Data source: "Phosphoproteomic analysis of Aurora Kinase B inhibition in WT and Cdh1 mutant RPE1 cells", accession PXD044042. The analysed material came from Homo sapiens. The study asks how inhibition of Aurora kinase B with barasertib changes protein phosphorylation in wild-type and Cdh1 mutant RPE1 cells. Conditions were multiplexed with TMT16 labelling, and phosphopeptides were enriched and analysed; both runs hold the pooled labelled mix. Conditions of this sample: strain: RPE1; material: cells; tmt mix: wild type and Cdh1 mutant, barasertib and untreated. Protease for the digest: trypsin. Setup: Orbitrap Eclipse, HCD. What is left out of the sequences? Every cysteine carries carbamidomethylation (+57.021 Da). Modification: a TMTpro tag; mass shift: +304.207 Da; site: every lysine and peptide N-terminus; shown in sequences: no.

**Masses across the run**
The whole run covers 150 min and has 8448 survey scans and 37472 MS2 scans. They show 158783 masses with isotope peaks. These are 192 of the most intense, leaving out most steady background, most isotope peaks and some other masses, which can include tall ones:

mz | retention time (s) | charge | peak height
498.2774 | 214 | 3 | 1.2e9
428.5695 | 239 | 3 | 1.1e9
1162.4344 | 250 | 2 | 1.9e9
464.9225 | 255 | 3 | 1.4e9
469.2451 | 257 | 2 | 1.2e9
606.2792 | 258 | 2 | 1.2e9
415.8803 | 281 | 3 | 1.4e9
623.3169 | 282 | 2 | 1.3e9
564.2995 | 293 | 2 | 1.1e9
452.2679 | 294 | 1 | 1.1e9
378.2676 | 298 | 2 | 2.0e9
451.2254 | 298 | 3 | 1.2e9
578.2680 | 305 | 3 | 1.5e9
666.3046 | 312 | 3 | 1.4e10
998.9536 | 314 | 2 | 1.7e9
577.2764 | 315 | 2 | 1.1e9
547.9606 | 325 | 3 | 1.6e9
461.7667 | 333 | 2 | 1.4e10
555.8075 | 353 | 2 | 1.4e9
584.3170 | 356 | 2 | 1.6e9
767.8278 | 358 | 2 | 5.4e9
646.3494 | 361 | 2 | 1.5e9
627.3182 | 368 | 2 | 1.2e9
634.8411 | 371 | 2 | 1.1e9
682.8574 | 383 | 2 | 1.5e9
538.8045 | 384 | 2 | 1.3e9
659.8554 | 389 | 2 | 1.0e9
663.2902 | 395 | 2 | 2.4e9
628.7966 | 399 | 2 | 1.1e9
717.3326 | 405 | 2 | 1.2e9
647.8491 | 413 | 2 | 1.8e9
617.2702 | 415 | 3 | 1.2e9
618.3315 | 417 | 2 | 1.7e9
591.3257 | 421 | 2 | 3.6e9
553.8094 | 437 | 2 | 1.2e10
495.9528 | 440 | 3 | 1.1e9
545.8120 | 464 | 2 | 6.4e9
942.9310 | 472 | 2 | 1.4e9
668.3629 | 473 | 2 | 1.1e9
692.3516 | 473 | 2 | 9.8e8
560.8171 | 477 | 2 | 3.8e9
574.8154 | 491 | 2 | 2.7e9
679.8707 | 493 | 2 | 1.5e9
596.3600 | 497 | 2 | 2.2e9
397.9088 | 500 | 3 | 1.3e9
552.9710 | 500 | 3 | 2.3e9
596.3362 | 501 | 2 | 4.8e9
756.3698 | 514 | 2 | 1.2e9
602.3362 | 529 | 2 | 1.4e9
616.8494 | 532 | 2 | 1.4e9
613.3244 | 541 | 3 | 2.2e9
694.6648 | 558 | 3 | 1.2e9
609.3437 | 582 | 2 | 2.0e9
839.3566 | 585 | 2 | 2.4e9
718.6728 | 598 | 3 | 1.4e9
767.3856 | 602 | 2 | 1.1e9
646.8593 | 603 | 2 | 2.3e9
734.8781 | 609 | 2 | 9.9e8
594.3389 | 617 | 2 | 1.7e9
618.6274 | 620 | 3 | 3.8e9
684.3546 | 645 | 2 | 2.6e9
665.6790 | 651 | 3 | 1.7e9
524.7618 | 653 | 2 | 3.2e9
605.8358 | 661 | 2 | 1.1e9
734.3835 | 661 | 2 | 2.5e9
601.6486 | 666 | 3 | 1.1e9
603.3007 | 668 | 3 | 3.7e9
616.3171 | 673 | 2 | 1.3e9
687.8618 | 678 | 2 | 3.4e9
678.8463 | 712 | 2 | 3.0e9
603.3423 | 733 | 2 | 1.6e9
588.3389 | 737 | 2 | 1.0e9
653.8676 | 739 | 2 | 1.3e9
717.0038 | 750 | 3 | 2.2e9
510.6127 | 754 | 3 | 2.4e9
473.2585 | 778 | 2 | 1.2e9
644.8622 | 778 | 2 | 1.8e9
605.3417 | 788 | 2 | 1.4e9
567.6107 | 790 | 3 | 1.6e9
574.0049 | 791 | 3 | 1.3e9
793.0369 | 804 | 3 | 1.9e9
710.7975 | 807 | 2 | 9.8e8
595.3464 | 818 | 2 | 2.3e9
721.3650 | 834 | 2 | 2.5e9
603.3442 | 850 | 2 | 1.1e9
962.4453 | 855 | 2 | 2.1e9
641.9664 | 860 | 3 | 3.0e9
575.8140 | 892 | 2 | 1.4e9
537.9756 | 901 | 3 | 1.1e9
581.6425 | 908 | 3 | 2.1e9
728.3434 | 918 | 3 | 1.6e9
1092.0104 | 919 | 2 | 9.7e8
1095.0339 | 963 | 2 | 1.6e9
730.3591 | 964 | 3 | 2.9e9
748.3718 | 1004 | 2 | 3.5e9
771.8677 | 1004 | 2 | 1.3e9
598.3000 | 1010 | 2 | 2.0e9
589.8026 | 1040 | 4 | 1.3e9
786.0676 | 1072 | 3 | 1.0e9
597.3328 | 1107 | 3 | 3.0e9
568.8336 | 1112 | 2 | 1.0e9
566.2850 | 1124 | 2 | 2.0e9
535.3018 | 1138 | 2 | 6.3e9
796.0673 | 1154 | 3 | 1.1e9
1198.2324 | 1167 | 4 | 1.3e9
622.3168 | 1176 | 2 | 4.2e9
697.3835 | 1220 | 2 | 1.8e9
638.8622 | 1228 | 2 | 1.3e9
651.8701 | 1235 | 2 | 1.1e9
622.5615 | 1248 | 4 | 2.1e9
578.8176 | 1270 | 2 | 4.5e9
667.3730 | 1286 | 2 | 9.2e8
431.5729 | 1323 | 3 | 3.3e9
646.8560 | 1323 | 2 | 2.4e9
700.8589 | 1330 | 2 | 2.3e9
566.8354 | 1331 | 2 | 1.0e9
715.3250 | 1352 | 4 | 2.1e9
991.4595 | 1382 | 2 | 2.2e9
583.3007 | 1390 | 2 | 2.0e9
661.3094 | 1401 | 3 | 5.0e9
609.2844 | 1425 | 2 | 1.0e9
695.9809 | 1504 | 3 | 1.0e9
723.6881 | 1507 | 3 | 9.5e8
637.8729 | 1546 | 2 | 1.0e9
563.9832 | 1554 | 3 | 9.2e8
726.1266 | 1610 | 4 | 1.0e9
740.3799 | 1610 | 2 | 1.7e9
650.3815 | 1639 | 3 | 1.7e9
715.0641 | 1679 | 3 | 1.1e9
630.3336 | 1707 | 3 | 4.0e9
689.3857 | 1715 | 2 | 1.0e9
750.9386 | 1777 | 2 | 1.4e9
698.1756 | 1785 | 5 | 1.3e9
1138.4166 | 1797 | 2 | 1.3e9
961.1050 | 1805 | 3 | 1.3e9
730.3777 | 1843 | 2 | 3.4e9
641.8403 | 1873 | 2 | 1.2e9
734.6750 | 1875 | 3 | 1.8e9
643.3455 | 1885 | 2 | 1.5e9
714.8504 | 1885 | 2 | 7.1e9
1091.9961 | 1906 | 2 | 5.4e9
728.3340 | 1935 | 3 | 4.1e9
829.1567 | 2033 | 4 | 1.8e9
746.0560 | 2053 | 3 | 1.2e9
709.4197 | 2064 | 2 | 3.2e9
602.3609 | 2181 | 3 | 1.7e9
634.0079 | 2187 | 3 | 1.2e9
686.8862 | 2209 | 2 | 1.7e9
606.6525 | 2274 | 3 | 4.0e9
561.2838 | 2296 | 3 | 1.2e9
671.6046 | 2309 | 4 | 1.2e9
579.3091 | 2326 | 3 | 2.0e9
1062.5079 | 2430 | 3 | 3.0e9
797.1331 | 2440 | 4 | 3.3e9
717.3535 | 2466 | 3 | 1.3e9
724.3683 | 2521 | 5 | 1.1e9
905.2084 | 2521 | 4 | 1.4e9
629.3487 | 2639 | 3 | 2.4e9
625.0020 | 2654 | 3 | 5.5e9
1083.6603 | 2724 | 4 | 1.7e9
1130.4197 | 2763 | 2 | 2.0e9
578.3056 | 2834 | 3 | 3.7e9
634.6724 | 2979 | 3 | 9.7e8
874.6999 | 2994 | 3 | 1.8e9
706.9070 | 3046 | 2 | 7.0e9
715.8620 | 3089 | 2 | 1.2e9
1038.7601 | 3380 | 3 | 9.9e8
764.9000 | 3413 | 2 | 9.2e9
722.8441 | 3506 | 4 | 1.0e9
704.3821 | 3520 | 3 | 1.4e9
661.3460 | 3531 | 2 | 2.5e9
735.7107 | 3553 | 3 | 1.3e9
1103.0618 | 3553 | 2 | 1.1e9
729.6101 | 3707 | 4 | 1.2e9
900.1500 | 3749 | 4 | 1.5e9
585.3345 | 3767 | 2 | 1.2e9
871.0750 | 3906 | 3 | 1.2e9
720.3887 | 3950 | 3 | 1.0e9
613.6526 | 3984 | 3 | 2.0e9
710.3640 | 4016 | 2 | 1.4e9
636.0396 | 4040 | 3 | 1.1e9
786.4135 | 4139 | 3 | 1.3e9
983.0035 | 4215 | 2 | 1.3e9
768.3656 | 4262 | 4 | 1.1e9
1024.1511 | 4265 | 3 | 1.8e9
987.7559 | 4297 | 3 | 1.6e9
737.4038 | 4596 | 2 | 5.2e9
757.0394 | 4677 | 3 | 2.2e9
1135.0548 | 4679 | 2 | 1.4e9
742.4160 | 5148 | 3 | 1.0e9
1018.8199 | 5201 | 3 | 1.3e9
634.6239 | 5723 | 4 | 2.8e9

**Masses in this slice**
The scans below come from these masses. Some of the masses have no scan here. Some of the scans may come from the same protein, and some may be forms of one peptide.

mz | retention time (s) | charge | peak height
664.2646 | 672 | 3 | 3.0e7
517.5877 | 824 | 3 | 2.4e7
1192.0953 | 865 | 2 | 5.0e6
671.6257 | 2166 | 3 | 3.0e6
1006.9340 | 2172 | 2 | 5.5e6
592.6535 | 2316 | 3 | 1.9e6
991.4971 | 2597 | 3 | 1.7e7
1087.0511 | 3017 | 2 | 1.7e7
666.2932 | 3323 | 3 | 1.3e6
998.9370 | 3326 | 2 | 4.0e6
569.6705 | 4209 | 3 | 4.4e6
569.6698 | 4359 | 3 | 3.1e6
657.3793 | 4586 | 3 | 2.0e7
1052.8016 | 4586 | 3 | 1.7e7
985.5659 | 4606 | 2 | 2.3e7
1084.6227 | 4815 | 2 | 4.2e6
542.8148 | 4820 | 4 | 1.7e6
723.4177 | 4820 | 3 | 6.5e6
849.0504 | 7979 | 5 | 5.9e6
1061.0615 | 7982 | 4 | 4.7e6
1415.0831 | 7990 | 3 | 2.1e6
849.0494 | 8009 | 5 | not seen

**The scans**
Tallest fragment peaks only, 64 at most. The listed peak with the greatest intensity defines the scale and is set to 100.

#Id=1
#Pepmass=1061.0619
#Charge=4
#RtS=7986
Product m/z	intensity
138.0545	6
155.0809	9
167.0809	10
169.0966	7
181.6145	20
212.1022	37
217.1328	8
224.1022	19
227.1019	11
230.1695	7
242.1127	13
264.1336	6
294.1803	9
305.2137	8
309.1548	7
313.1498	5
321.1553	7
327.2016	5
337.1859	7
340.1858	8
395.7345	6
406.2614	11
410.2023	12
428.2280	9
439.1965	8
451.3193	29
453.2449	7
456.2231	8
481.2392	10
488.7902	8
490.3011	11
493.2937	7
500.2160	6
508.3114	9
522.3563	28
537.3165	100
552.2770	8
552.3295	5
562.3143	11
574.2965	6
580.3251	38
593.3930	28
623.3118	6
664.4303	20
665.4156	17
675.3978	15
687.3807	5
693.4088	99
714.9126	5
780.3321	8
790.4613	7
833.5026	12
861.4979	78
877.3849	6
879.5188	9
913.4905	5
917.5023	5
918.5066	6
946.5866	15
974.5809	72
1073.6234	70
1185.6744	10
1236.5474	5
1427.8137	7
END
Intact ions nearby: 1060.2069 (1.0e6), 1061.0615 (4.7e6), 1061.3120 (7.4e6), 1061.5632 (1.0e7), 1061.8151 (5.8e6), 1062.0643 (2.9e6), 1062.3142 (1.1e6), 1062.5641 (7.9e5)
Peak annotations: 451.3193 (y1 +K), 522.3563 (y2 +A), 593.3930 (y3 +A), 664.4303 (y4 +A), 879.5188 (y6 +SQ), 488.7902 (y7 2+ +P), 1073.6234 (y8 +P), 537.3165 (y8 2+), 1427.8137 (y12), 406.2614 (b1 +T), 493.2937 (b2 +S), 580.3251 (b3 +S), 693.4088 (b4 +L), 790.4613 (b5 +P), 861.4979 (b6 +A), 974.5809 (b7 +I), 1185.6744 (b9 +PN), 562.3143 (b3-H2O), 675.3978 (b4-H2O), 552.3295 (a3), 665.4156 (a4), 833.5026 (a6), 946.5866 (a7), 155.0809 (int. GP), 169.0966 (int. PA), 212.1022 (int. PN), 224.1022 (int. PGS-H2O), 227.1019 (int. PE), 242.1127 (int. PGS), 294.1803 (int. PPV), 309.1548 (int. PNP), 313.1498 (int. PSQ), 340.1858 (int. PEL), 410.2023 (int. PPSQ), 456.2231 (int. PNPF), 481.2392 (int. PPSQA), 500.2160 (int. PELC), 508.3114 (int. PPVLT), 552.2770 (int. PPSQAA), 305.2137 (whole tag)
Leading candidate: TSSLPAIPNPFPELCGPGS(ph)PPVLTPGSLPPSQAAAK
Match probability: 0.60
Other candidates: TSSLPAIPNPFPELCGPGSPPVLT(ph)PGSLPPSQAAAK, 0.30
Positional isomers that this scan does not fully resolve.
Protein: Growth factor receptor-bound protein 10 (GRB10, Q13322)

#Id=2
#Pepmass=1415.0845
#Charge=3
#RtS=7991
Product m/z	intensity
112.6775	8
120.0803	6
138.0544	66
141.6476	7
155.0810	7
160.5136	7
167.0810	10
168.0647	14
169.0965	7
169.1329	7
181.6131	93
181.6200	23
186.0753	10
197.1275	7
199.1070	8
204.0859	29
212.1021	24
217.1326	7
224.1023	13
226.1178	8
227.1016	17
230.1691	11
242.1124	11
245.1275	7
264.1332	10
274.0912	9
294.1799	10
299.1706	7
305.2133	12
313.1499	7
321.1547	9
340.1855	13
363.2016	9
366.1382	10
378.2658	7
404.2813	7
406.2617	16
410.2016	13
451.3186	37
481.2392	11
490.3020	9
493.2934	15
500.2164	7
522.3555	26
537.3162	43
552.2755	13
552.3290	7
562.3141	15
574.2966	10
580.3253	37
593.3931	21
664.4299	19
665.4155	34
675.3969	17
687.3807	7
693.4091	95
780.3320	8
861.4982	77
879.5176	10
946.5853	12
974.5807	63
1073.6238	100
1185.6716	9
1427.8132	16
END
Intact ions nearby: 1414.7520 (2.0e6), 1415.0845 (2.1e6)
Peak annotations: 451.3186 (y1 +K), 522.3555 (y2 +A), 593.3931 (y3 +A), 664.4299 (y4 +A), 879.5176 (y6 +SQ), 1073.6238 (y8 +PP), 537.3162 (y8 2+), 1427.8132 (y12), 406.2617 (b1 +T), 493.2934 (b2 +S), 580.3253 (b3 +S), 693.4091 (b4 +L), 861.4982 (b6 +PA), 974.5807 (b7 +I), 1185.6716 (b9 +PN), 562.3141 (b3-H2O), 675.3969 (b4-H2O), 378.2658 (a1), 552.3290 (a3), 665.4155 (a4), 946.5853 (a7), 155.0810 (int. GP), 169.0965 (int. PA), 169.1329 (int. PV-CO), 197.1275 (int. PV), 199.1070 (int. TP), 212.1021 (int. PN), 217.1326 (int. PF-CO), 224.1023 (int. PGS-H2O), 227.1016 (int. PE), 242.1124 (int. PGS), 245.1275 (int. PF), 294.1799 (int. PPV), 313.1499 (int. PSQ), 340.1855 (int. PEL), 410.2016 (int. PPSQ), 481.2392 (int. PPSQA), 500.2164 (int. PELC), 552.2755 (int. PPSQAA), 120.0803 (immonium F), 305.2133 (whole tag)
Leading candidate: TSSLPAIPNPFPELCGPGS(ph)PPVLTPGSLPPSQAAAK isolated at M+2
Match probability: 0.50
Other candidates: TSSLPAIPNPFPELCGPGSPPVLT(ph)PGSLPPSQAAAK isolated at M+2, 0.40
Positional isomers that this scan does not fully resolve.
Protein: Growth factor receptor-bound protein 10 (GRB10, Q13322)

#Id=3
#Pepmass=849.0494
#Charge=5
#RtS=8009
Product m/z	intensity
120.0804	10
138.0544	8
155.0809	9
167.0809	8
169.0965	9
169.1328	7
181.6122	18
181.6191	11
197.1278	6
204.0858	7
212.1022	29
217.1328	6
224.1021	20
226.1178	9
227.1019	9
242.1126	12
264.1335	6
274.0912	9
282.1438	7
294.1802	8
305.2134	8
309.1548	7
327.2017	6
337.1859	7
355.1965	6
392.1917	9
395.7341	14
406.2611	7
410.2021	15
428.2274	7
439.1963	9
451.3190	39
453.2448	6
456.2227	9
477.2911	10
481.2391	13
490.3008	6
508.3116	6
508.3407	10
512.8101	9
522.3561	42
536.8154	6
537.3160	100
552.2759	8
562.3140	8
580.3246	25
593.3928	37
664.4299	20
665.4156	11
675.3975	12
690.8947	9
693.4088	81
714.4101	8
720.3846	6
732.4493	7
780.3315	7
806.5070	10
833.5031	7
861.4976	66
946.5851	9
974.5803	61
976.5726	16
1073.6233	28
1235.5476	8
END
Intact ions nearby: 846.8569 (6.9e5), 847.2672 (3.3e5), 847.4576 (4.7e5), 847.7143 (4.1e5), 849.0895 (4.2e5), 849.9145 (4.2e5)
Peak annotations: 451.3190 (y1 +K), 522.3561 (y2 +A), 593.3928 (y3 +A), 664.4299 (y4 +A), 976.5726 (y7 +PSQ), 1073.6233 (y8 +P), 537.3160 (y8 2+), 714.4101 (y12 2+), 406.2611 (b1 +T), 580.3246 (b3 +SS), 693.4088 (b4 +L), 861.4976 (b6 +PA), 974.5803 (b7 +I), 562.3140 (b3-H2O), 675.3975 (b4-H2O), 665.4156 (a4), 833.5031 (a6), 946.5851 (a7), 155.0809 (int. GP), 169.0965 (int. PA), 169.1328 (int. PV-CO), 197.1278 (int. PV), 212.1022 (int. PN), 224.1021 (int. PGS-H2O), 227.1019 (int. PE), 242.1126 (int. PGS), 264.1335 (int. PPS-H2O), 282.1438 (int. PPS), 294.1802 (int. PPV), 309.1548 (int. PNP), 355.1965 (int. PGSL), 410.2021 (int. PPSQ), 456.2227 (int. PNPF), 481.2391 (int. PPSQA), 508.3116 (int. PPVLT), 552.2759 (int. PPSQAA), 120.0804 (immonium F), 305.2134 (whole tag)
Leading candidate: TSSLPAIPNPFPELCGPGS(ph)PPVLTPGSLPPSQAAAK
Match probability: 0.60
Other candidates: TSSLPAIPNPFPELCGPGSPPVLT(ph)PGSLPPSQAAAK, 0.30
Positional isomers that this scan does not fully resolve.
Protein: Growth factor receptor-bound protein 10 (GRB10, Q13322)

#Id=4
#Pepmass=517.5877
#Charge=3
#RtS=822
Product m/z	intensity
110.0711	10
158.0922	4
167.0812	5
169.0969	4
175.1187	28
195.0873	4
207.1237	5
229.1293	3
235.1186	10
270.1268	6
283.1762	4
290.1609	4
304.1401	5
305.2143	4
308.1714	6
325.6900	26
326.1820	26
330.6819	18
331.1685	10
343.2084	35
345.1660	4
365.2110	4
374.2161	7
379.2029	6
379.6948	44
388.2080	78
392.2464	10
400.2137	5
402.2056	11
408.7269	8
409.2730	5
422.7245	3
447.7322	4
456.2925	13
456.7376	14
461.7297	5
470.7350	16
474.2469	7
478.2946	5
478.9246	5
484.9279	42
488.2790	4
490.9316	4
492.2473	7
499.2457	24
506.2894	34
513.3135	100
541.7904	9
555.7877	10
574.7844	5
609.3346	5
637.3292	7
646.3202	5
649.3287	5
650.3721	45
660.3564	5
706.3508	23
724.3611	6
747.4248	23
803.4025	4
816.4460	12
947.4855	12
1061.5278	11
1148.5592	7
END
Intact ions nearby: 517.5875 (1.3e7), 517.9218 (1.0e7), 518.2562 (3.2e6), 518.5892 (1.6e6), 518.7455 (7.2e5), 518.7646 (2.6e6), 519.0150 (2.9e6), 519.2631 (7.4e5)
Peak annotations: 175.1187 (y1 +R), 343.2084 (y3 +PA), 456.2925 (y4 +L), 513.3135 (y5 +G), 650.3721 (y6 +H), 325.6900 (y6 2+), 747.4248 (y7 +P), 374.2161 (y7 2+), 392.2464 (b1 +S), 506.2894 (b2 +N), 637.3292 (b3 +M), 158.0922 (y1-NH3), 229.1293 (y2-NH3), 326.1820 (y3-NH3), 816.4460 (y8-H3PO4), 408.7269 (y8-H3PO4 2+), 947.4855 (y9-H3PO4), 474.2469 (y9-H3PO4 2+), 1061.5278 (y10-H3PO4), 488.2790 (b2-H2O), 706.3508 (b4-H3PO4), 803.4025 (b5-H3PO4), 470.7350 (b6-H3PO4 2+), 499.2457 (b7-H3PO4 2+), 555.7877 (b8-H3PO4 2+), 478.2946 (a2), 609.3346 (a3), 484.9279 (p-H3PO4 3+), 169.0969 (int. PA), 195.0873 (int. HG), 207.1237 (int. PH-CO), 235.1186 (int. PH), 308.1714 (int. HGL), 110.0711 (immonium H), 305.2143 (whole tag)
Leading candidate: SNMS(ph)PHGLPAR
Match probability: 0.99
Other candidates: none in contention
Protein: Metastasis-associated protein MTA1 (MTA1, Q13330)

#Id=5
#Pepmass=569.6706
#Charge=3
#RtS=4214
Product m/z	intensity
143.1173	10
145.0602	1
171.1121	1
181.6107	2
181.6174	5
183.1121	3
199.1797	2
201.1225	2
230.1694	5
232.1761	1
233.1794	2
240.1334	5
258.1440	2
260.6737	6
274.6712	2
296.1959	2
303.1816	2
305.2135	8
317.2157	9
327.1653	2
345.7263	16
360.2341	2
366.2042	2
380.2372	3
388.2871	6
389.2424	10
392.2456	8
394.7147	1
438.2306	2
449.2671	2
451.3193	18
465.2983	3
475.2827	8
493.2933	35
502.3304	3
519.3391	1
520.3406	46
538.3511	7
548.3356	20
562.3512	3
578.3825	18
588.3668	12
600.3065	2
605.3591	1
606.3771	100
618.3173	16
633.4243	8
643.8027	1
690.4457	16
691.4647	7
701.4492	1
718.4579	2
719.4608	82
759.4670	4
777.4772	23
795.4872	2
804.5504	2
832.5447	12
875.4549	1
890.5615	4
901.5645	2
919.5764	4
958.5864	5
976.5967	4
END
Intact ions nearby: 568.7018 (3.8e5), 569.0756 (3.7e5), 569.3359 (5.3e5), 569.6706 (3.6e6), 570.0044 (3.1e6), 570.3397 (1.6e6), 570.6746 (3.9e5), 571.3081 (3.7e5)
Peak annotations: 451.3193 (y1 +K), 618.3173 (y2 +S(ph)), 366.2042 (y3 2+ +I), 394.7147 (y4 2+ +G), 875.4549 (y5 +S), 438.2306 (y5 2+), 392.2456 (b1 +S), 493.2933 (b2 +T), 606.3771 (b3 +I), 719.4608 (b4 +I), 832.5447 (b5 +I), 919.5764 (b6 +S), 976.5967 (b7 +G), 520.3406 (y2-H3PO4), 600.3065 (y2-H2O), 260.6737 (y2-H3PO4 2+), 633.4243 (y3-H3PO4), 317.2157 (y3-H3PO4 2+), 690.4457 (y4-H3PO4), 345.7263 (y4-H3PO4 2+), 777.4772 (y5-H3PO4), 389.2424 (y5-H3PO4 2+), 890.5615 (y6-H3PO4), 502.3304 (y7-H3PO4 2+), 475.2827 (b2-H2O), 588.3668 (b3-H2O), 701.4492 (b4-H2O), 901.5645 (b6-H2O), 958.5864 (b7-H2O), 465.2983 (a2), 578.3825 (a3), 691.4647 (a4), 804.5504 (a5), 143.1173 (int. GI-CO), 145.0602 (int. SG), 171.1121 (int. GI), 183.1121 (int. IS-H2O), 201.1225 (int. IS), 240.1334 (int. ISG-H2O), 258.1440 (int. ISG), 305.2135 (whole tag)
Leading candidate: STIIISGIS(ph)K
Match probability: 0.99
Other candidates: none in contention
Protein: C2 domain-containing protein 2 (C2CD2, Q9Y426)

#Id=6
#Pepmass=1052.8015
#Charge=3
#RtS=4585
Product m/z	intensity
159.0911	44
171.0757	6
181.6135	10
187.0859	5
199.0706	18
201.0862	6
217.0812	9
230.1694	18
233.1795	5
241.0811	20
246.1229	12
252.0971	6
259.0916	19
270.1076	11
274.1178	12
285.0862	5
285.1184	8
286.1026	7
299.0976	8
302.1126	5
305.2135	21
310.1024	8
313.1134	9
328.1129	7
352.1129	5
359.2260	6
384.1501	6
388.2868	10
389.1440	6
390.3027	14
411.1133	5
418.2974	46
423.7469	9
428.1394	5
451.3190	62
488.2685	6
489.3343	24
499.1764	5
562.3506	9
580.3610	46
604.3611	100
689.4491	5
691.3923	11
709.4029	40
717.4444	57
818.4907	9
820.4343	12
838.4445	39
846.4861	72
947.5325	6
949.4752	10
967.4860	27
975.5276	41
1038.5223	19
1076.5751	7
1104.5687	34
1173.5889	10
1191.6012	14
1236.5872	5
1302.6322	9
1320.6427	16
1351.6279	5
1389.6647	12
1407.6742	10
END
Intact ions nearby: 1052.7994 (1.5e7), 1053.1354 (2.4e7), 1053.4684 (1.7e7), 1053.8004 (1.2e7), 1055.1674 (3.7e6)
Peak annotations: 451.3190 (y1 +K), 580.3610 (y2 +E), 709.4029 (y3 +E), 838.4445 (y4 +E), 967.4860 (y5 +E), 1038.5223 (y6 +A), 418.2974 (b1 +L), 489.3343 (b2 +A), 604.3611 (b3 +D), 717.4444 (b4 +L), 846.4861 (b5 +E), 975.5276 (b6 +E), 1104.5687 (b7 +E), 1191.6012 (b8 +S), 1320.6427 (b9 +E), 1407.6742 (b10 +S), 562.3506 (y2-H2O), 691.3923 (y3-H2O), 820.4343 (y4-H2O), 949.4752 (y5-H2O), 1236.5872 (y8-H3PO4), 1173.5889 (b8-H2O), 1302.6322 (b9-H2O), 1389.6647 (b10-H2O), 390.3027 (a1), 689.4491 (a4), 818.4907 (a5), 947.5325 (a6), 1076.5751 (a7), 199.0706 (int. ES-H2O), 201.0862 (int. EA), 217.0812 (int. ES), 241.0811 (int. EE-H2O), 246.1229 (int. SW-CO), 259.0916 (int. EE), 274.1178 (int. SW), 302.1126 (int. WD), 389.1440 (int. SWD), 159.0911 (immonium W), 305.2135 (whole tag)
Leading candidate: LADLEEESESWDNS(ph)EAEEEEK
Match probability: 0.95
Other candidates: none in contention
Protein: Folliculin (FLCN, Q8NFG4)

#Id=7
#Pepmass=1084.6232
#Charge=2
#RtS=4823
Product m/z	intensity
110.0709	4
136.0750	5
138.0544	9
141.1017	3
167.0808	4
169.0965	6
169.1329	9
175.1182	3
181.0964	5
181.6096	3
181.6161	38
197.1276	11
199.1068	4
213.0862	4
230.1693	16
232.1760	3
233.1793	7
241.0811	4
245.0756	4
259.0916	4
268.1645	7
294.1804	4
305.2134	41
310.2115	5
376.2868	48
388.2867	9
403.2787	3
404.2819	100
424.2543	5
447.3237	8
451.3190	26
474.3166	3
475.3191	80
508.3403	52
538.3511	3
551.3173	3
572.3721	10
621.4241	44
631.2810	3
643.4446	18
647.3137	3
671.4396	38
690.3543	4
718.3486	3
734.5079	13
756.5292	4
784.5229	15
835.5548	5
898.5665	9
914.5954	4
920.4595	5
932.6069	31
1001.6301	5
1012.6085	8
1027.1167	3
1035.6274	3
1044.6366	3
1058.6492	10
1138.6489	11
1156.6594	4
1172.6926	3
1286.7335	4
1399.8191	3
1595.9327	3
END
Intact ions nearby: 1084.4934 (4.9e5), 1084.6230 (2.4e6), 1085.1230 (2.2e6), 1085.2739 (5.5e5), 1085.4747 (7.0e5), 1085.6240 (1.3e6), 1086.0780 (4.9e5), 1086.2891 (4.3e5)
Peak annotations: 451.3190 (y1 +K), 508.3403 (y2 +G), 621.4241 (y3 +L), 734.5079 (y4 +I), 835.5548 (y5 +T), 932.6069 (y6 +P), 404.2819 (b1 +V), 475.3191 (b2 +A), 572.3721 (b3 +P), 671.4396 (b4 +V), 784.5229 (b5 +I), 898.5665 (b6 +N), 1012.6085 (b7 +N), 914.5954 (y6-H2O), 1001.6301 (y7-H3PO4), 1058.6492 (y8-H3PO4), 1172.6926 (y9-H3PO4), 1286.7335 (y10-H3PO4), 1399.8191 (y11-H3PO4), 1595.9327 (y13-H3PO4), 1138.6489 (b9-H3PO4), 376.2868 (a1), 447.3237 (a2), 643.4446 (a4), 756.5292 (a5), 1035.6274 (p-H3PO4 2+), 141.1017 (int. AP-CO), 169.0965 (int. AP), 169.1329 (int. PV-CO), 181.0964 (int. PT-H2O), 197.1276 (int. PV), 199.1068 (int. PT), 268.1645 (int. APV), 310.2115 (int. PVI), 424.2543 (int. PVIN), 305.2134 (whole tag)
Leading candidate: VAPVINNGS(ph)PTILGK
Match probability: 0.99
Other candidates: none in contention
Protein: Metastasis-associated protein MTA1 (MTA1, Q13330)

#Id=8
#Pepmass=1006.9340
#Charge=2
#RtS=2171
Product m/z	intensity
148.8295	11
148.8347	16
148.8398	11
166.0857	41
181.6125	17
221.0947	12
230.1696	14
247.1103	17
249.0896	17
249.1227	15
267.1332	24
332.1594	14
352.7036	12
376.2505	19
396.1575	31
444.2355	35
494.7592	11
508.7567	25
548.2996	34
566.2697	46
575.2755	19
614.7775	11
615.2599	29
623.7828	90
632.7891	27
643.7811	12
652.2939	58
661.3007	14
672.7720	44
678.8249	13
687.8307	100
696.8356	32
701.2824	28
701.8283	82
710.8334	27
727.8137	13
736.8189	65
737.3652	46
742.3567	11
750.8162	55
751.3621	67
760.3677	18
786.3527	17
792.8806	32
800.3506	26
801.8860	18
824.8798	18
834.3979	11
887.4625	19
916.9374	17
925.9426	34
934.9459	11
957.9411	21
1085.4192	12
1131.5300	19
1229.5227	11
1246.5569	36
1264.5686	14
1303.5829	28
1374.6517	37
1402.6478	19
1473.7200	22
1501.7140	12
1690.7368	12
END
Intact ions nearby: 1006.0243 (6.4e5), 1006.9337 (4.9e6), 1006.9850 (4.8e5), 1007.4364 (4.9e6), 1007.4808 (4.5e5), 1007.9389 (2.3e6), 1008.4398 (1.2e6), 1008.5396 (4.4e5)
Peak annotations: 166.0857 (y1 +F), 267.1332 (y2 +T), 376.2505 (b1 +A), 548.2996 (b3 +GD), 615.2599 (b8 2+), 672.7720 (b9 2+ +D), 701.2824 (b10 2+ +G), 750.8162 (b11 2+ +V), 800.3506 (b12 2+ +V), 249.1227 (y2-H2O), 396.1575 (y3-H2O), 887.4625 (b6-H3PO4), 508.7567 (b7-H3PO4 2+), 1131.5300 (b8-H3PO4), 566.2697 (b8-H3PO4 2+), 1246.5569 (b9-H3PO4), 623.7828 (b9-H3PO4 2+), 1303.5829 (b10-H3PO4), 652.2939 (b10-H3PO4 2+), 1402.6478 (b11-H3PO4), 701.8283 (b11-H3PO4 2+), 1501.7140 (b12-H3PO4), 751.3621 (b12-H3PO4 2+), 824.8798 (b13-H3PO4 2+), 957.9411 (p-H3PO4 2+), 221.0947 (int. M(ox)T-CO), 247.1103 (int. VM(ox)), 249.0896 (int. M(ox)T)
Leading candidate: AGDRNS(ph)EDDGVVM(ox)TF
Match probability: 0.99
Other candidates: none in contention
Protein: Protein AATF (AATF, Q9NY61)

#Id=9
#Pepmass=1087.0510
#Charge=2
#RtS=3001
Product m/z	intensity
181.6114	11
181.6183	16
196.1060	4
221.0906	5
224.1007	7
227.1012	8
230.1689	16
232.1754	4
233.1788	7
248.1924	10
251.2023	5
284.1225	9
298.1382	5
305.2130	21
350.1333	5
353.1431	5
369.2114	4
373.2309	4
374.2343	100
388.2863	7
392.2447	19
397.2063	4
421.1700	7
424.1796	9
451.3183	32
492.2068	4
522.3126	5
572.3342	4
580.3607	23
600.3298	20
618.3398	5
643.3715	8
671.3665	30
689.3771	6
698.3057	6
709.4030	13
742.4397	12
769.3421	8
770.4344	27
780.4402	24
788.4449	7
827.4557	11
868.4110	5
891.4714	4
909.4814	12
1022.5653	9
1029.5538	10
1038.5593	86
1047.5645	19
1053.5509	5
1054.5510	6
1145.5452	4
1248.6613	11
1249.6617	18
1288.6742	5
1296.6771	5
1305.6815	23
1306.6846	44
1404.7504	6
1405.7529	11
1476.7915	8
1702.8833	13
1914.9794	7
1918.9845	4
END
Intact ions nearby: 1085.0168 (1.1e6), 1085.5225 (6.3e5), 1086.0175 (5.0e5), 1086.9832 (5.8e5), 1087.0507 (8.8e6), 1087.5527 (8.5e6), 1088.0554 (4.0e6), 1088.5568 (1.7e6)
Peak annotations: 451.3183 (y1 +K), 580.3607 (y2 +E), 709.4030 (y3 +E), 780.4402 (y4 +A), 909.4814 (y5 +E), 1022.5653 (y6 +L), 1248.6613 (y8 +PE), 1305.6815 (y9 +G), 1404.7504 (y10 +V), 698.3057 (b3 +S(ph)PE), 769.3421 (b4 +A), 868.4110 (b5 +V), 891.4714 (y5-H2O), 600.3298 (b3-H3PO4), 671.3665 (b4-H3PO4), 770.4344 (b5-H3PO4), 827.4557 (b6-H3PO4), 1053.5509 (b8-H3PO4), 284.1225 (int. GPE), 298.1382 (int. PEA), 397.2063 (int. PEAV), 305.2130 (whole tag), 1054.5510 (b8-H3PO4 isotope)
Leading candidate: S(ph)PEAVGPELEAEEK
Match probability: 0.99
Other candidates: none in contention
Protein: PWWP domain-containing protein 2A (PWWP2A, Q96N64)

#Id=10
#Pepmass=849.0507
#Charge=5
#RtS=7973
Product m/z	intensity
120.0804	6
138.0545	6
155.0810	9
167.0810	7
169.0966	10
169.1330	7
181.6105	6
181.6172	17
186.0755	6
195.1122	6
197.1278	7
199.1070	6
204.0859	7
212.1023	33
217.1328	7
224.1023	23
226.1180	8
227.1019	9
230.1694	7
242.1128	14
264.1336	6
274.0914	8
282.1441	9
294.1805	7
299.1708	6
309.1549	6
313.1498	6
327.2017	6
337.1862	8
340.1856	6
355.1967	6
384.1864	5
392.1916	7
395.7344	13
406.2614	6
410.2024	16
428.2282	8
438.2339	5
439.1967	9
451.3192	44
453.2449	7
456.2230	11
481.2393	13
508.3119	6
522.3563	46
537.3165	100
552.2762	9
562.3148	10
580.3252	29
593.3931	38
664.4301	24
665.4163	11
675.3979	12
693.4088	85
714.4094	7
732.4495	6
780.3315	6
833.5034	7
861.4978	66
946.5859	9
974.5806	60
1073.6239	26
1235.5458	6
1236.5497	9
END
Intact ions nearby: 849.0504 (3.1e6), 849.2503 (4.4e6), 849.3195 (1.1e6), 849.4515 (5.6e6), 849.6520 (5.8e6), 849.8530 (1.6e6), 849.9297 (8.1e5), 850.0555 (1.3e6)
Peak annotations: 451.3192 (y1 +K), 522.3563 (y2 +A), 593.3931 (y3 +A), 664.4301 (y4 +A), 1073.6239 (y8), 537.3165 (y8 2+), 714.4094 (y12 2+), 406.2614 (b1 +T), 580.3252 (b3 +SS), 693.4088 (b4 +L), 861.4978 (b6 +PA), 974.5806 (b7 +I), 562.3148 (b3-H2O), 675.3979 (b4-H2O), 665.4163 (a4), 833.5034 (a6), 946.5859 (a7), 155.0810 (int. GP), 169.0966 (int. PA), 169.1330 (int. PV-CO), 195.1122 (int. PP), 197.1278 (int. PV), 199.1070 (int. TP), 212.1023 (int. PN), 224.1023 (int. PGS-H2O), 227.1019 (int. PE), 242.1128 (int. PGS), 264.1336 (int. PPS-H2O), 282.1441 (int. PPS), 294.1805 (int. PPV), 309.1549 (int. PNP), 313.1498 (int. PSQ), 340.1856 (int. PEL), 355.1967 (int. PGSL), 384.1864 (int. PSQA), 410.2024 (int. PPSQ), 456.2230 (int. PNPF), 481.2393 (int. PPSQA), 508.3119 (int. PPVLT), 552.2762 (int. PPSQAA), 120.0804 (immonium F)
Leading candidate: TSSLPAIPNPFPELCGPGS(ph)PPVLTPGSLPPSQAAAK
Match probability: 0.60
Other candidates: TSSLPAIPNPFPELCGPGSPPVLT(ph)PGSLPPSQAAAK, 0.30; something else, 0.10
Positional isomers that this scan does not fully resolve.
Protein: Growth factor receptor-bound protein 10 (GRB10, Q13322)

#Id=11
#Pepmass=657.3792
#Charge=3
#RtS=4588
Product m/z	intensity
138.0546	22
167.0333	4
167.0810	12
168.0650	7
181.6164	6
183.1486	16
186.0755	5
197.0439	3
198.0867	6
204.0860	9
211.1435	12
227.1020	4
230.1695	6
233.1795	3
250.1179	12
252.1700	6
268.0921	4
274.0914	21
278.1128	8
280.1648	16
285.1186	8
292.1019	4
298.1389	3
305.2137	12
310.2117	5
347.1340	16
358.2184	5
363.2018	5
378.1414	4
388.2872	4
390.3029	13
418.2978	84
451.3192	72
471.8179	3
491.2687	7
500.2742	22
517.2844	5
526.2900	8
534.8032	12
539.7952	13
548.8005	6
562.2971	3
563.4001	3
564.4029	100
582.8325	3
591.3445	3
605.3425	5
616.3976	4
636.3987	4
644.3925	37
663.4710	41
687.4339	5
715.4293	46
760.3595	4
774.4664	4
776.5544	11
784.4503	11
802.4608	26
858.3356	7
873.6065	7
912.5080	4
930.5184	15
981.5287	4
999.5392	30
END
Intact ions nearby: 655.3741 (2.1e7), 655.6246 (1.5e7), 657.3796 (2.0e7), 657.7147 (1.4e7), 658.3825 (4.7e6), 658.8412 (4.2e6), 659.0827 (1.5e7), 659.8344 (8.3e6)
Peak annotations: 451.3192 (y1 +K), 564.4029 (y2 +L), 663.4710 (y3 +V), 776.5544 (y4 +L), 873.6065 (y5 +P), 418.2978 (b1 +L), 644.3925 (b3 +PE), 715.4293 (b4 +A), 802.4608 (b5 +S), 930.5184 (b6 +Q), 471.8179 (y6-H3PO4 2+), 784.4503 (b5-H2O), 912.5080 (b6-H2O), 999.5392 (b7-H3PO4), 390.3029 (a1), 616.3976 (a3), 687.4339 (a4), 774.4664 (a5), 183.1486 (int. PL-CO), 211.1435 (int. PL), 227.1020 (int. PE), 298.1389 (int. PEA), 310.2117 (int. PLV), 378.1414 (int. S(ph)PL), 305.2137 (whole tag)
Leading candidate: LPEASQS(ph)PLVLK
Match probability: 0.99
Other candidates: none in contention
Protein: Metastasis-associated protein MTA1 (MTA1, Q13330)

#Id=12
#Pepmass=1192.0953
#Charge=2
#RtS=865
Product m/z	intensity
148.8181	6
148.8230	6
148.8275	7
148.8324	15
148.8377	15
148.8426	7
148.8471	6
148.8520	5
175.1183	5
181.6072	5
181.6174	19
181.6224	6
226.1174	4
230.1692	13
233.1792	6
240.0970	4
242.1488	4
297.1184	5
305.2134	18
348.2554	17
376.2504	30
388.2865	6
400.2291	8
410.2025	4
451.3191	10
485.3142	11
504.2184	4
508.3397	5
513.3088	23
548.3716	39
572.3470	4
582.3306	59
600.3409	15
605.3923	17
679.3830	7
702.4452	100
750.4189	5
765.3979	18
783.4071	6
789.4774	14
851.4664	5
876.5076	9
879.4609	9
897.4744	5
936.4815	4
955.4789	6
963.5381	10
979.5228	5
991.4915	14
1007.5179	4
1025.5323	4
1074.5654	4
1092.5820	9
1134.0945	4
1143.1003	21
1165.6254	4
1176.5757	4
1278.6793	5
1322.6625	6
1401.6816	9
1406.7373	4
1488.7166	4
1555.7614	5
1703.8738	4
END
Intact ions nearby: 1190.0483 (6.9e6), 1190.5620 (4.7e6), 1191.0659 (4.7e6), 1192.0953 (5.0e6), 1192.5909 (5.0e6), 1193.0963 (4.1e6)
Peak annotations: 451.3191 (y1 +K), 548.3716 (y2 +P), 605.3923 (y3 +G), 702.4452 (y4 +P), 789.4774 (y5 +S), 876.5076 (y6 +S), 963.5381 (y7 +S), 1092.5820 (y8 +E), 1278.6793 (y10 +SV), 1406.7373 (y12 +GA), 1703.8738 (y15 +PAE), 376.2504 (b1 +A), 513.3088 (b2 +H), 1074.5654 (y8-H2O), 955.4789 (y17-H3PO4 2+), 582.3306 (b3-H3PO4), 679.3830 (b4-H3PO4), 750.4189 (b5-H3PO4), 879.4609 (b6-H3PO4), 936.4815 (b7-H3PO4), 1007.5179 (b8-H3PO4), 1322.6625 (b11-H3PO4), 348.2554 (a1), 485.3142 (a2), 1143.1003 (p-H3PO4 2+), 305.2134 (whole tag)
Leading candidate: AHS(ph)PAEGASVESSSPGPK
Match probability: 0.99
Other candidates: none in contention
Protein: Folliculin (FLCN, Q8NFG4)

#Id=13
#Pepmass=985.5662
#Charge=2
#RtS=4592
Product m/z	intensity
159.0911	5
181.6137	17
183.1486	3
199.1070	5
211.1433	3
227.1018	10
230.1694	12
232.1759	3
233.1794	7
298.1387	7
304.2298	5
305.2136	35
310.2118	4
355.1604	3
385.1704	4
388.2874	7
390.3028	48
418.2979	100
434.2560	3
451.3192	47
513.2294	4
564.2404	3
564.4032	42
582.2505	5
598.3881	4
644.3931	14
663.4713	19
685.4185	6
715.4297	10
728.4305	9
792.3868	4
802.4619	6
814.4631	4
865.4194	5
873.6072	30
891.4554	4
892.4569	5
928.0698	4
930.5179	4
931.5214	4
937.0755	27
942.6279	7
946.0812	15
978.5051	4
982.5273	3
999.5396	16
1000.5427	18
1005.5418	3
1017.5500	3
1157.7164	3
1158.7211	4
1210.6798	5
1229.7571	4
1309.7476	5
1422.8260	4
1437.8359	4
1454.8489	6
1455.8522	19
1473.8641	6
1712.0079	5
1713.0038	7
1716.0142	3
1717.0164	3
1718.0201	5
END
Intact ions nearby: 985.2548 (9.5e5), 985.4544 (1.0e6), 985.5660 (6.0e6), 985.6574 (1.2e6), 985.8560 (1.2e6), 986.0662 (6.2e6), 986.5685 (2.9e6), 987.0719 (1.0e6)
Same neutral mass as scan 11, in a different charge state and at about the same time. Recurring here: that scan's b3, b4, b5, b6, y1, y2, y3 and y5.
Peak annotations: 451.3192 (y1 +K), 564.4032 (y2 +L), 663.4713 (y3 +V), 873.6072 (y5 +PL), 418.2979 (b1 +L), 644.3931 (b3 +PE), 715.4297 (b4 +A), 802.4619 (b5 +S), 930.5179 (b6 +Q), 942.6279 (y6-H3PO4), 1157.7164 (y8-H3PO4), 1454.8489 (y11-H3PO4), 999.5396 (b7-H3PO4), 390.3028 (a1), 183.1486 (int. PL-CO), 199.1070 (int. PE-CO), 211.1433 (int. PL), 227.1018 (int. PE), 298.1387 (int. PEA), 310.2118 (int. PLV), 385.1704 (int. PEAS), 513.2294 (int. PEASQ), 305.2136 (whole tag), 931.5214 (b6 isotope), 1000.5427 (b7-H3PO4 isotope)
Leading candidate: LPEASQS(ph)PLVLK
Match probability: 0.99
Other candidates: none in contention
Protein: Metastasis-associated protein MTA1 (MTA1, Q13330)

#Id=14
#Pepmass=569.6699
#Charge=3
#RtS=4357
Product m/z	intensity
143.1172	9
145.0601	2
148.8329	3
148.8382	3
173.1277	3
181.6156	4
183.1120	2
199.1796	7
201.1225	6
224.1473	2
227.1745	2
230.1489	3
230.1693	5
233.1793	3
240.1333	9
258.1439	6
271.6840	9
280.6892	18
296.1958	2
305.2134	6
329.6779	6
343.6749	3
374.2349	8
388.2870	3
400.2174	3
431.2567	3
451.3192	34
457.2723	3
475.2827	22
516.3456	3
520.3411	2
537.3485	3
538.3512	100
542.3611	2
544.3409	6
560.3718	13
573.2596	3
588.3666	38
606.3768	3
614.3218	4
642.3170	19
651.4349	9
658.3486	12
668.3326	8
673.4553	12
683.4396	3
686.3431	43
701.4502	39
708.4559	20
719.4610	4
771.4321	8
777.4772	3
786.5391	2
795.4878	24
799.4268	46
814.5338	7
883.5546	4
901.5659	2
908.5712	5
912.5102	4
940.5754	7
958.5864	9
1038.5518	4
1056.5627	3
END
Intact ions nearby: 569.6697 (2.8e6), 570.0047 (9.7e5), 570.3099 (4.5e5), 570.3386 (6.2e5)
Peak annotations: 451.3192 (y1 +K), 538.3512 (y2 +S), 651.4349 (y3 +I), 708.4559 (y4 +G), 795.4878 (y5 +S), 908.5712 (y6 +I), 573.2596 (b2 +S(ph)T), 686.3431 (b3 +I), 799.4268 (b4 +I), 912.5102 (b5 +I), 1056.5627 (b7 +SG), 520.3411 (y2-H2O), 777.4772 (y5-H2O), 475.2827 (b2-H3PO4), 588.3666 (b3-H3PO4), 668.3326 (b3-H2O), 701.4502 (b4-H3PO4), 814.5338 (b5-H3PO4), 901.5659 (b6-H3PO4), 958.5864 (b7-H3PO4), 1038.5518 (b7-H2O), 658.3486 (a3), 771.4321 (a4), 145.0601 (int. SG), 173.1277 (int. IS-CO), 183.1120 (int. IS-H2O), 199.1796 (int. II-CO), 201.1225 (int. IS), 227.1745 (int. II), 240.1333 (int. ISG-H2O), 258.1439 (int. ISG), 305.2134 (whole tag)
Leading candidate: S(ph)TIIISGISK
Match probability: 0.95
Other candidates: ST(ph)IIISGISK, 0.05
Positional isomers that this scan does not fully resolve.
Protein: C2 domain-containing protein 2 (C2CD2, Q9Y426)

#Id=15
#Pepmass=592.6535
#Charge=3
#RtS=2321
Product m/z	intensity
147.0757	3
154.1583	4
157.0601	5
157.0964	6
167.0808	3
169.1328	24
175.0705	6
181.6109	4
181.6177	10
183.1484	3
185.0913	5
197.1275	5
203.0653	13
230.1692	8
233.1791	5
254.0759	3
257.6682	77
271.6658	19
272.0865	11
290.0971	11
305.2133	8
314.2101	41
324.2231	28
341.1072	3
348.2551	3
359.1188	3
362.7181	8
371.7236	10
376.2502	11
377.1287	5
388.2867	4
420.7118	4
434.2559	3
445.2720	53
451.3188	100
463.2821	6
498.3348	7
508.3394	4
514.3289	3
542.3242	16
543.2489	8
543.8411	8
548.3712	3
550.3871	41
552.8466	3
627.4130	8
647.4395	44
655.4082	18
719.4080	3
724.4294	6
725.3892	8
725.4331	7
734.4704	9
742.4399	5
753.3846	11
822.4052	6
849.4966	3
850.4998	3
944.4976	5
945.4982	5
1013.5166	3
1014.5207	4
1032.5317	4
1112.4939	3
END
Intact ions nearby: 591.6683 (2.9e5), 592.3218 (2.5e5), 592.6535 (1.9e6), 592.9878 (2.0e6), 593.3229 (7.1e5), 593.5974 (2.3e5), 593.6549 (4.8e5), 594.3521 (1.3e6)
Peak annotations: 451.3188 (y1 +K), 550.3871 (y2 +V), 647.4395 (y3 +P), 324.2231 (y3 2+), 734.4704 (y4 +S), 849.4966 (y5 +D), 376.2502 (b1 +A), 543.2489 (b2 +S(ph)), 753.3846 (b4 +PL), 445.2720 (b2-H3PO4), 542.3242 (b3-H3PO4), 655.4082 (b4-H3PO4), 742.4399 (b5-H3PO4), 822.4052 (b5-H2O), 944.4976 (b7-H3PO4), 348.2551 (a1), 725.3892 (a4), 147.0757 (int. SS-CO), 157.0601 (int. SS-H2O), 157.0964 (int. SP-CO), 167.0808 (int. SP-H2O), 169.1328 (int. PV-CO), 175.0705 (int. SS), 185.0913 (int. SP), 197.1275 (int. PV), 203.0653 (int. SD), 272.0865 (int. SSD-H2O), 290.0971 (int. SSD), 377.1287 (int. SSDS), 305.2133 (whole tag), 850.4998 (y5 isotope), 945.4982 (b7-H3PO4 isotope)
Leading candidate: AS(ph)PLSSDSPVK
Match probability: 0.99
Other candidates: none in contention
Protein: C2 domain-containing protein 2 (C2CD2, Q9Y426)

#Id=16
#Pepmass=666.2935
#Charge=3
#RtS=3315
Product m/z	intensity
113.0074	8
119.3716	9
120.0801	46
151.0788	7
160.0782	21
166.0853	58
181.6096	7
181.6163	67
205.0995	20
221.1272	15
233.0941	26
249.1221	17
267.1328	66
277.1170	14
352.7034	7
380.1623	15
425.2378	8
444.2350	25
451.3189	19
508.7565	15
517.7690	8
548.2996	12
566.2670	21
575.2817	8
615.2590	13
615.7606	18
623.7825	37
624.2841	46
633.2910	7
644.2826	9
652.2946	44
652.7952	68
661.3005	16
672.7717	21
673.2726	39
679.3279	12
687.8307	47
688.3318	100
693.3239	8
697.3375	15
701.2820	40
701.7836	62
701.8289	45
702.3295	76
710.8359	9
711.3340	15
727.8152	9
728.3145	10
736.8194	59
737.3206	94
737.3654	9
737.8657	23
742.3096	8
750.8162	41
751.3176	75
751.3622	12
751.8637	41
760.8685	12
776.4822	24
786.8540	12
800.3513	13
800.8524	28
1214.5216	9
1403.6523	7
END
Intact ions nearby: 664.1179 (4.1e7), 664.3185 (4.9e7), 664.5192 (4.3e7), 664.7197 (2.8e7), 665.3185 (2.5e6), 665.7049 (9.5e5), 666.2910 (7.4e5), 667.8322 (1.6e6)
Against scan 8, this peptide measures about 15.99 Da lighter. Shared peaks include that scan's b3, b8 2+, b9 2+, b10 2+, b11 2+, b12 2+, y1 and y2.
Peak annotations: 166.0853 (y1 +F), 267.1328 (y2 +T), 548.2996 (b3 +AGD), 352.7034 (b4 2+ +R), 615.2590 (b8 2+), 672.7717 (b9 2+ +D), 701.2820 (b10 2+ +G), 750.8162 (b11 2+ +V), 800.3513 (b12 2+ +V), 249.1221 (y2-H2O), 380.1623 (y3-H2O), 444.2350 (b6-H3PO4 2+), 508.7565 (b7-H3PO4 2+), 566.2670 (b8-H3PO4 2+), 623.7825 (b9-H3PO4 2+), 652.2946 (b10-H3PO4 2+), 701.8289 (b11-H3PO4 2+), 742.3096 (b11-NH3 2+), 751.3622 (b12-H3PO4 2+), 120.0801 (immonium F), 615.7606 (b8 2+ isotope), 624.2841 (b9-H3PO4 2+ isotope), 652.7952 (b10-H3PO4 2+ isotope), 701.7836 (b10 2+ isotope), 702.3295 (b11-H3PO4 2+ isotope)
Leading candidate: AGDRNS(ph)EDDGVVMTF
Match probability: 0.99
Other candidates: none in contention
Protein: Protein AATF (AATF, Q9NY61)

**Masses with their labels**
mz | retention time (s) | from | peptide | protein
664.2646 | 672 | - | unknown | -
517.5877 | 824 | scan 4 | SNMS(ph)PHGLPAR | MTA1
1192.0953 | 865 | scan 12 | AHS(ph)PAEGASVESSSPGPK | FLCN
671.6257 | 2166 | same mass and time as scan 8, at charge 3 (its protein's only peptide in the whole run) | AGDRNS(ph)EDDGVVM(ox)TF | AATF (rests on one peptide)
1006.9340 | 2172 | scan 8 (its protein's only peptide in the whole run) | AGDRNS(ph)EDDGVVM(ox)TF | AATF (rests on one peptide)
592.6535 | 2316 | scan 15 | AS(ph)PLSSDSPVK | C2CD2
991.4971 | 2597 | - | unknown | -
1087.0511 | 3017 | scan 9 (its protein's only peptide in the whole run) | S(ph)PEAVGPELEAEEK | PWWP2A (rests on one peptide)
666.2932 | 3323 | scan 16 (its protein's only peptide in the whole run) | AGDRNS(ph)EDDGVVMTF | AATF (rests on one peptide)
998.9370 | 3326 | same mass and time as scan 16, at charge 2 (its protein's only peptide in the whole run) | AGDRNS(ph)EDDGVVMTF | AATF (rests on one peptide)
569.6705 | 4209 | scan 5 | STIIISGIS(ph)K | C2CD2
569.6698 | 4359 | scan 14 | S(ph)TIIISGISK (site uncertain) | C2CD2
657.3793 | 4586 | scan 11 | LPEASQS(ph)PLVLK | MTA1
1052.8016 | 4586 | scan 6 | LADLEEESESWDNS(ph)EAEEEEK | FLCN
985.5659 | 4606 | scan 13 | LPEASQS(ph)PLVLK | MTA1
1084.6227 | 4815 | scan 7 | VAPVINNGS(ph)PTILGK | MTA1
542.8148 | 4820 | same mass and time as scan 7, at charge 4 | VAPVINNGS(ph)PTILGK | MTA1
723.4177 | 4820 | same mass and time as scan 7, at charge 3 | VAPVINNGS(ph)PTILGK | MTA1
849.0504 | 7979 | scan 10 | TSSLPAIPNPFPELCGPGS(ph)PPVLTPGSLPPSQAAAK (site uncertain) | GRB10
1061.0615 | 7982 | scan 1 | TSSLPAIPNPFPELCGPGS(ph)PPVLTPGSLPPSQAAAK (site uncertain) | GRB10
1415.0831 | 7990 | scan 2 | TSSLPAIPNPFPELCGPGS(ph)PPVLTPGSLPPSQAAAK isolated at M+2 (site uncertain) | GRB10
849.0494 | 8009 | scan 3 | TSSLPAIPNPFPELCGPGS(ph)PPVLTPGSLPPSQAAAK (site uncertain) | GRB10

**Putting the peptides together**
- Scans 4, 7, 11 and 13: 3 peptides of Metastasis-associated protein MTA1 (MTA1, Q13330). These scans cover residues 446-456, 516-527 and 568-582 of its 715 residues.
- Scans 5, 14 and 15: 2 peptides of C2 domain-containing protein 2 (C2CD2, Q9Y426). These scans cover residues 434-444 and 511-520 of its 696 residues.
- Scans 6 and 12: 2 peptides of Folliculin (FLCN, Q8NFG4). These scans cover residues 60-77 and 289-309 of its 579 residues.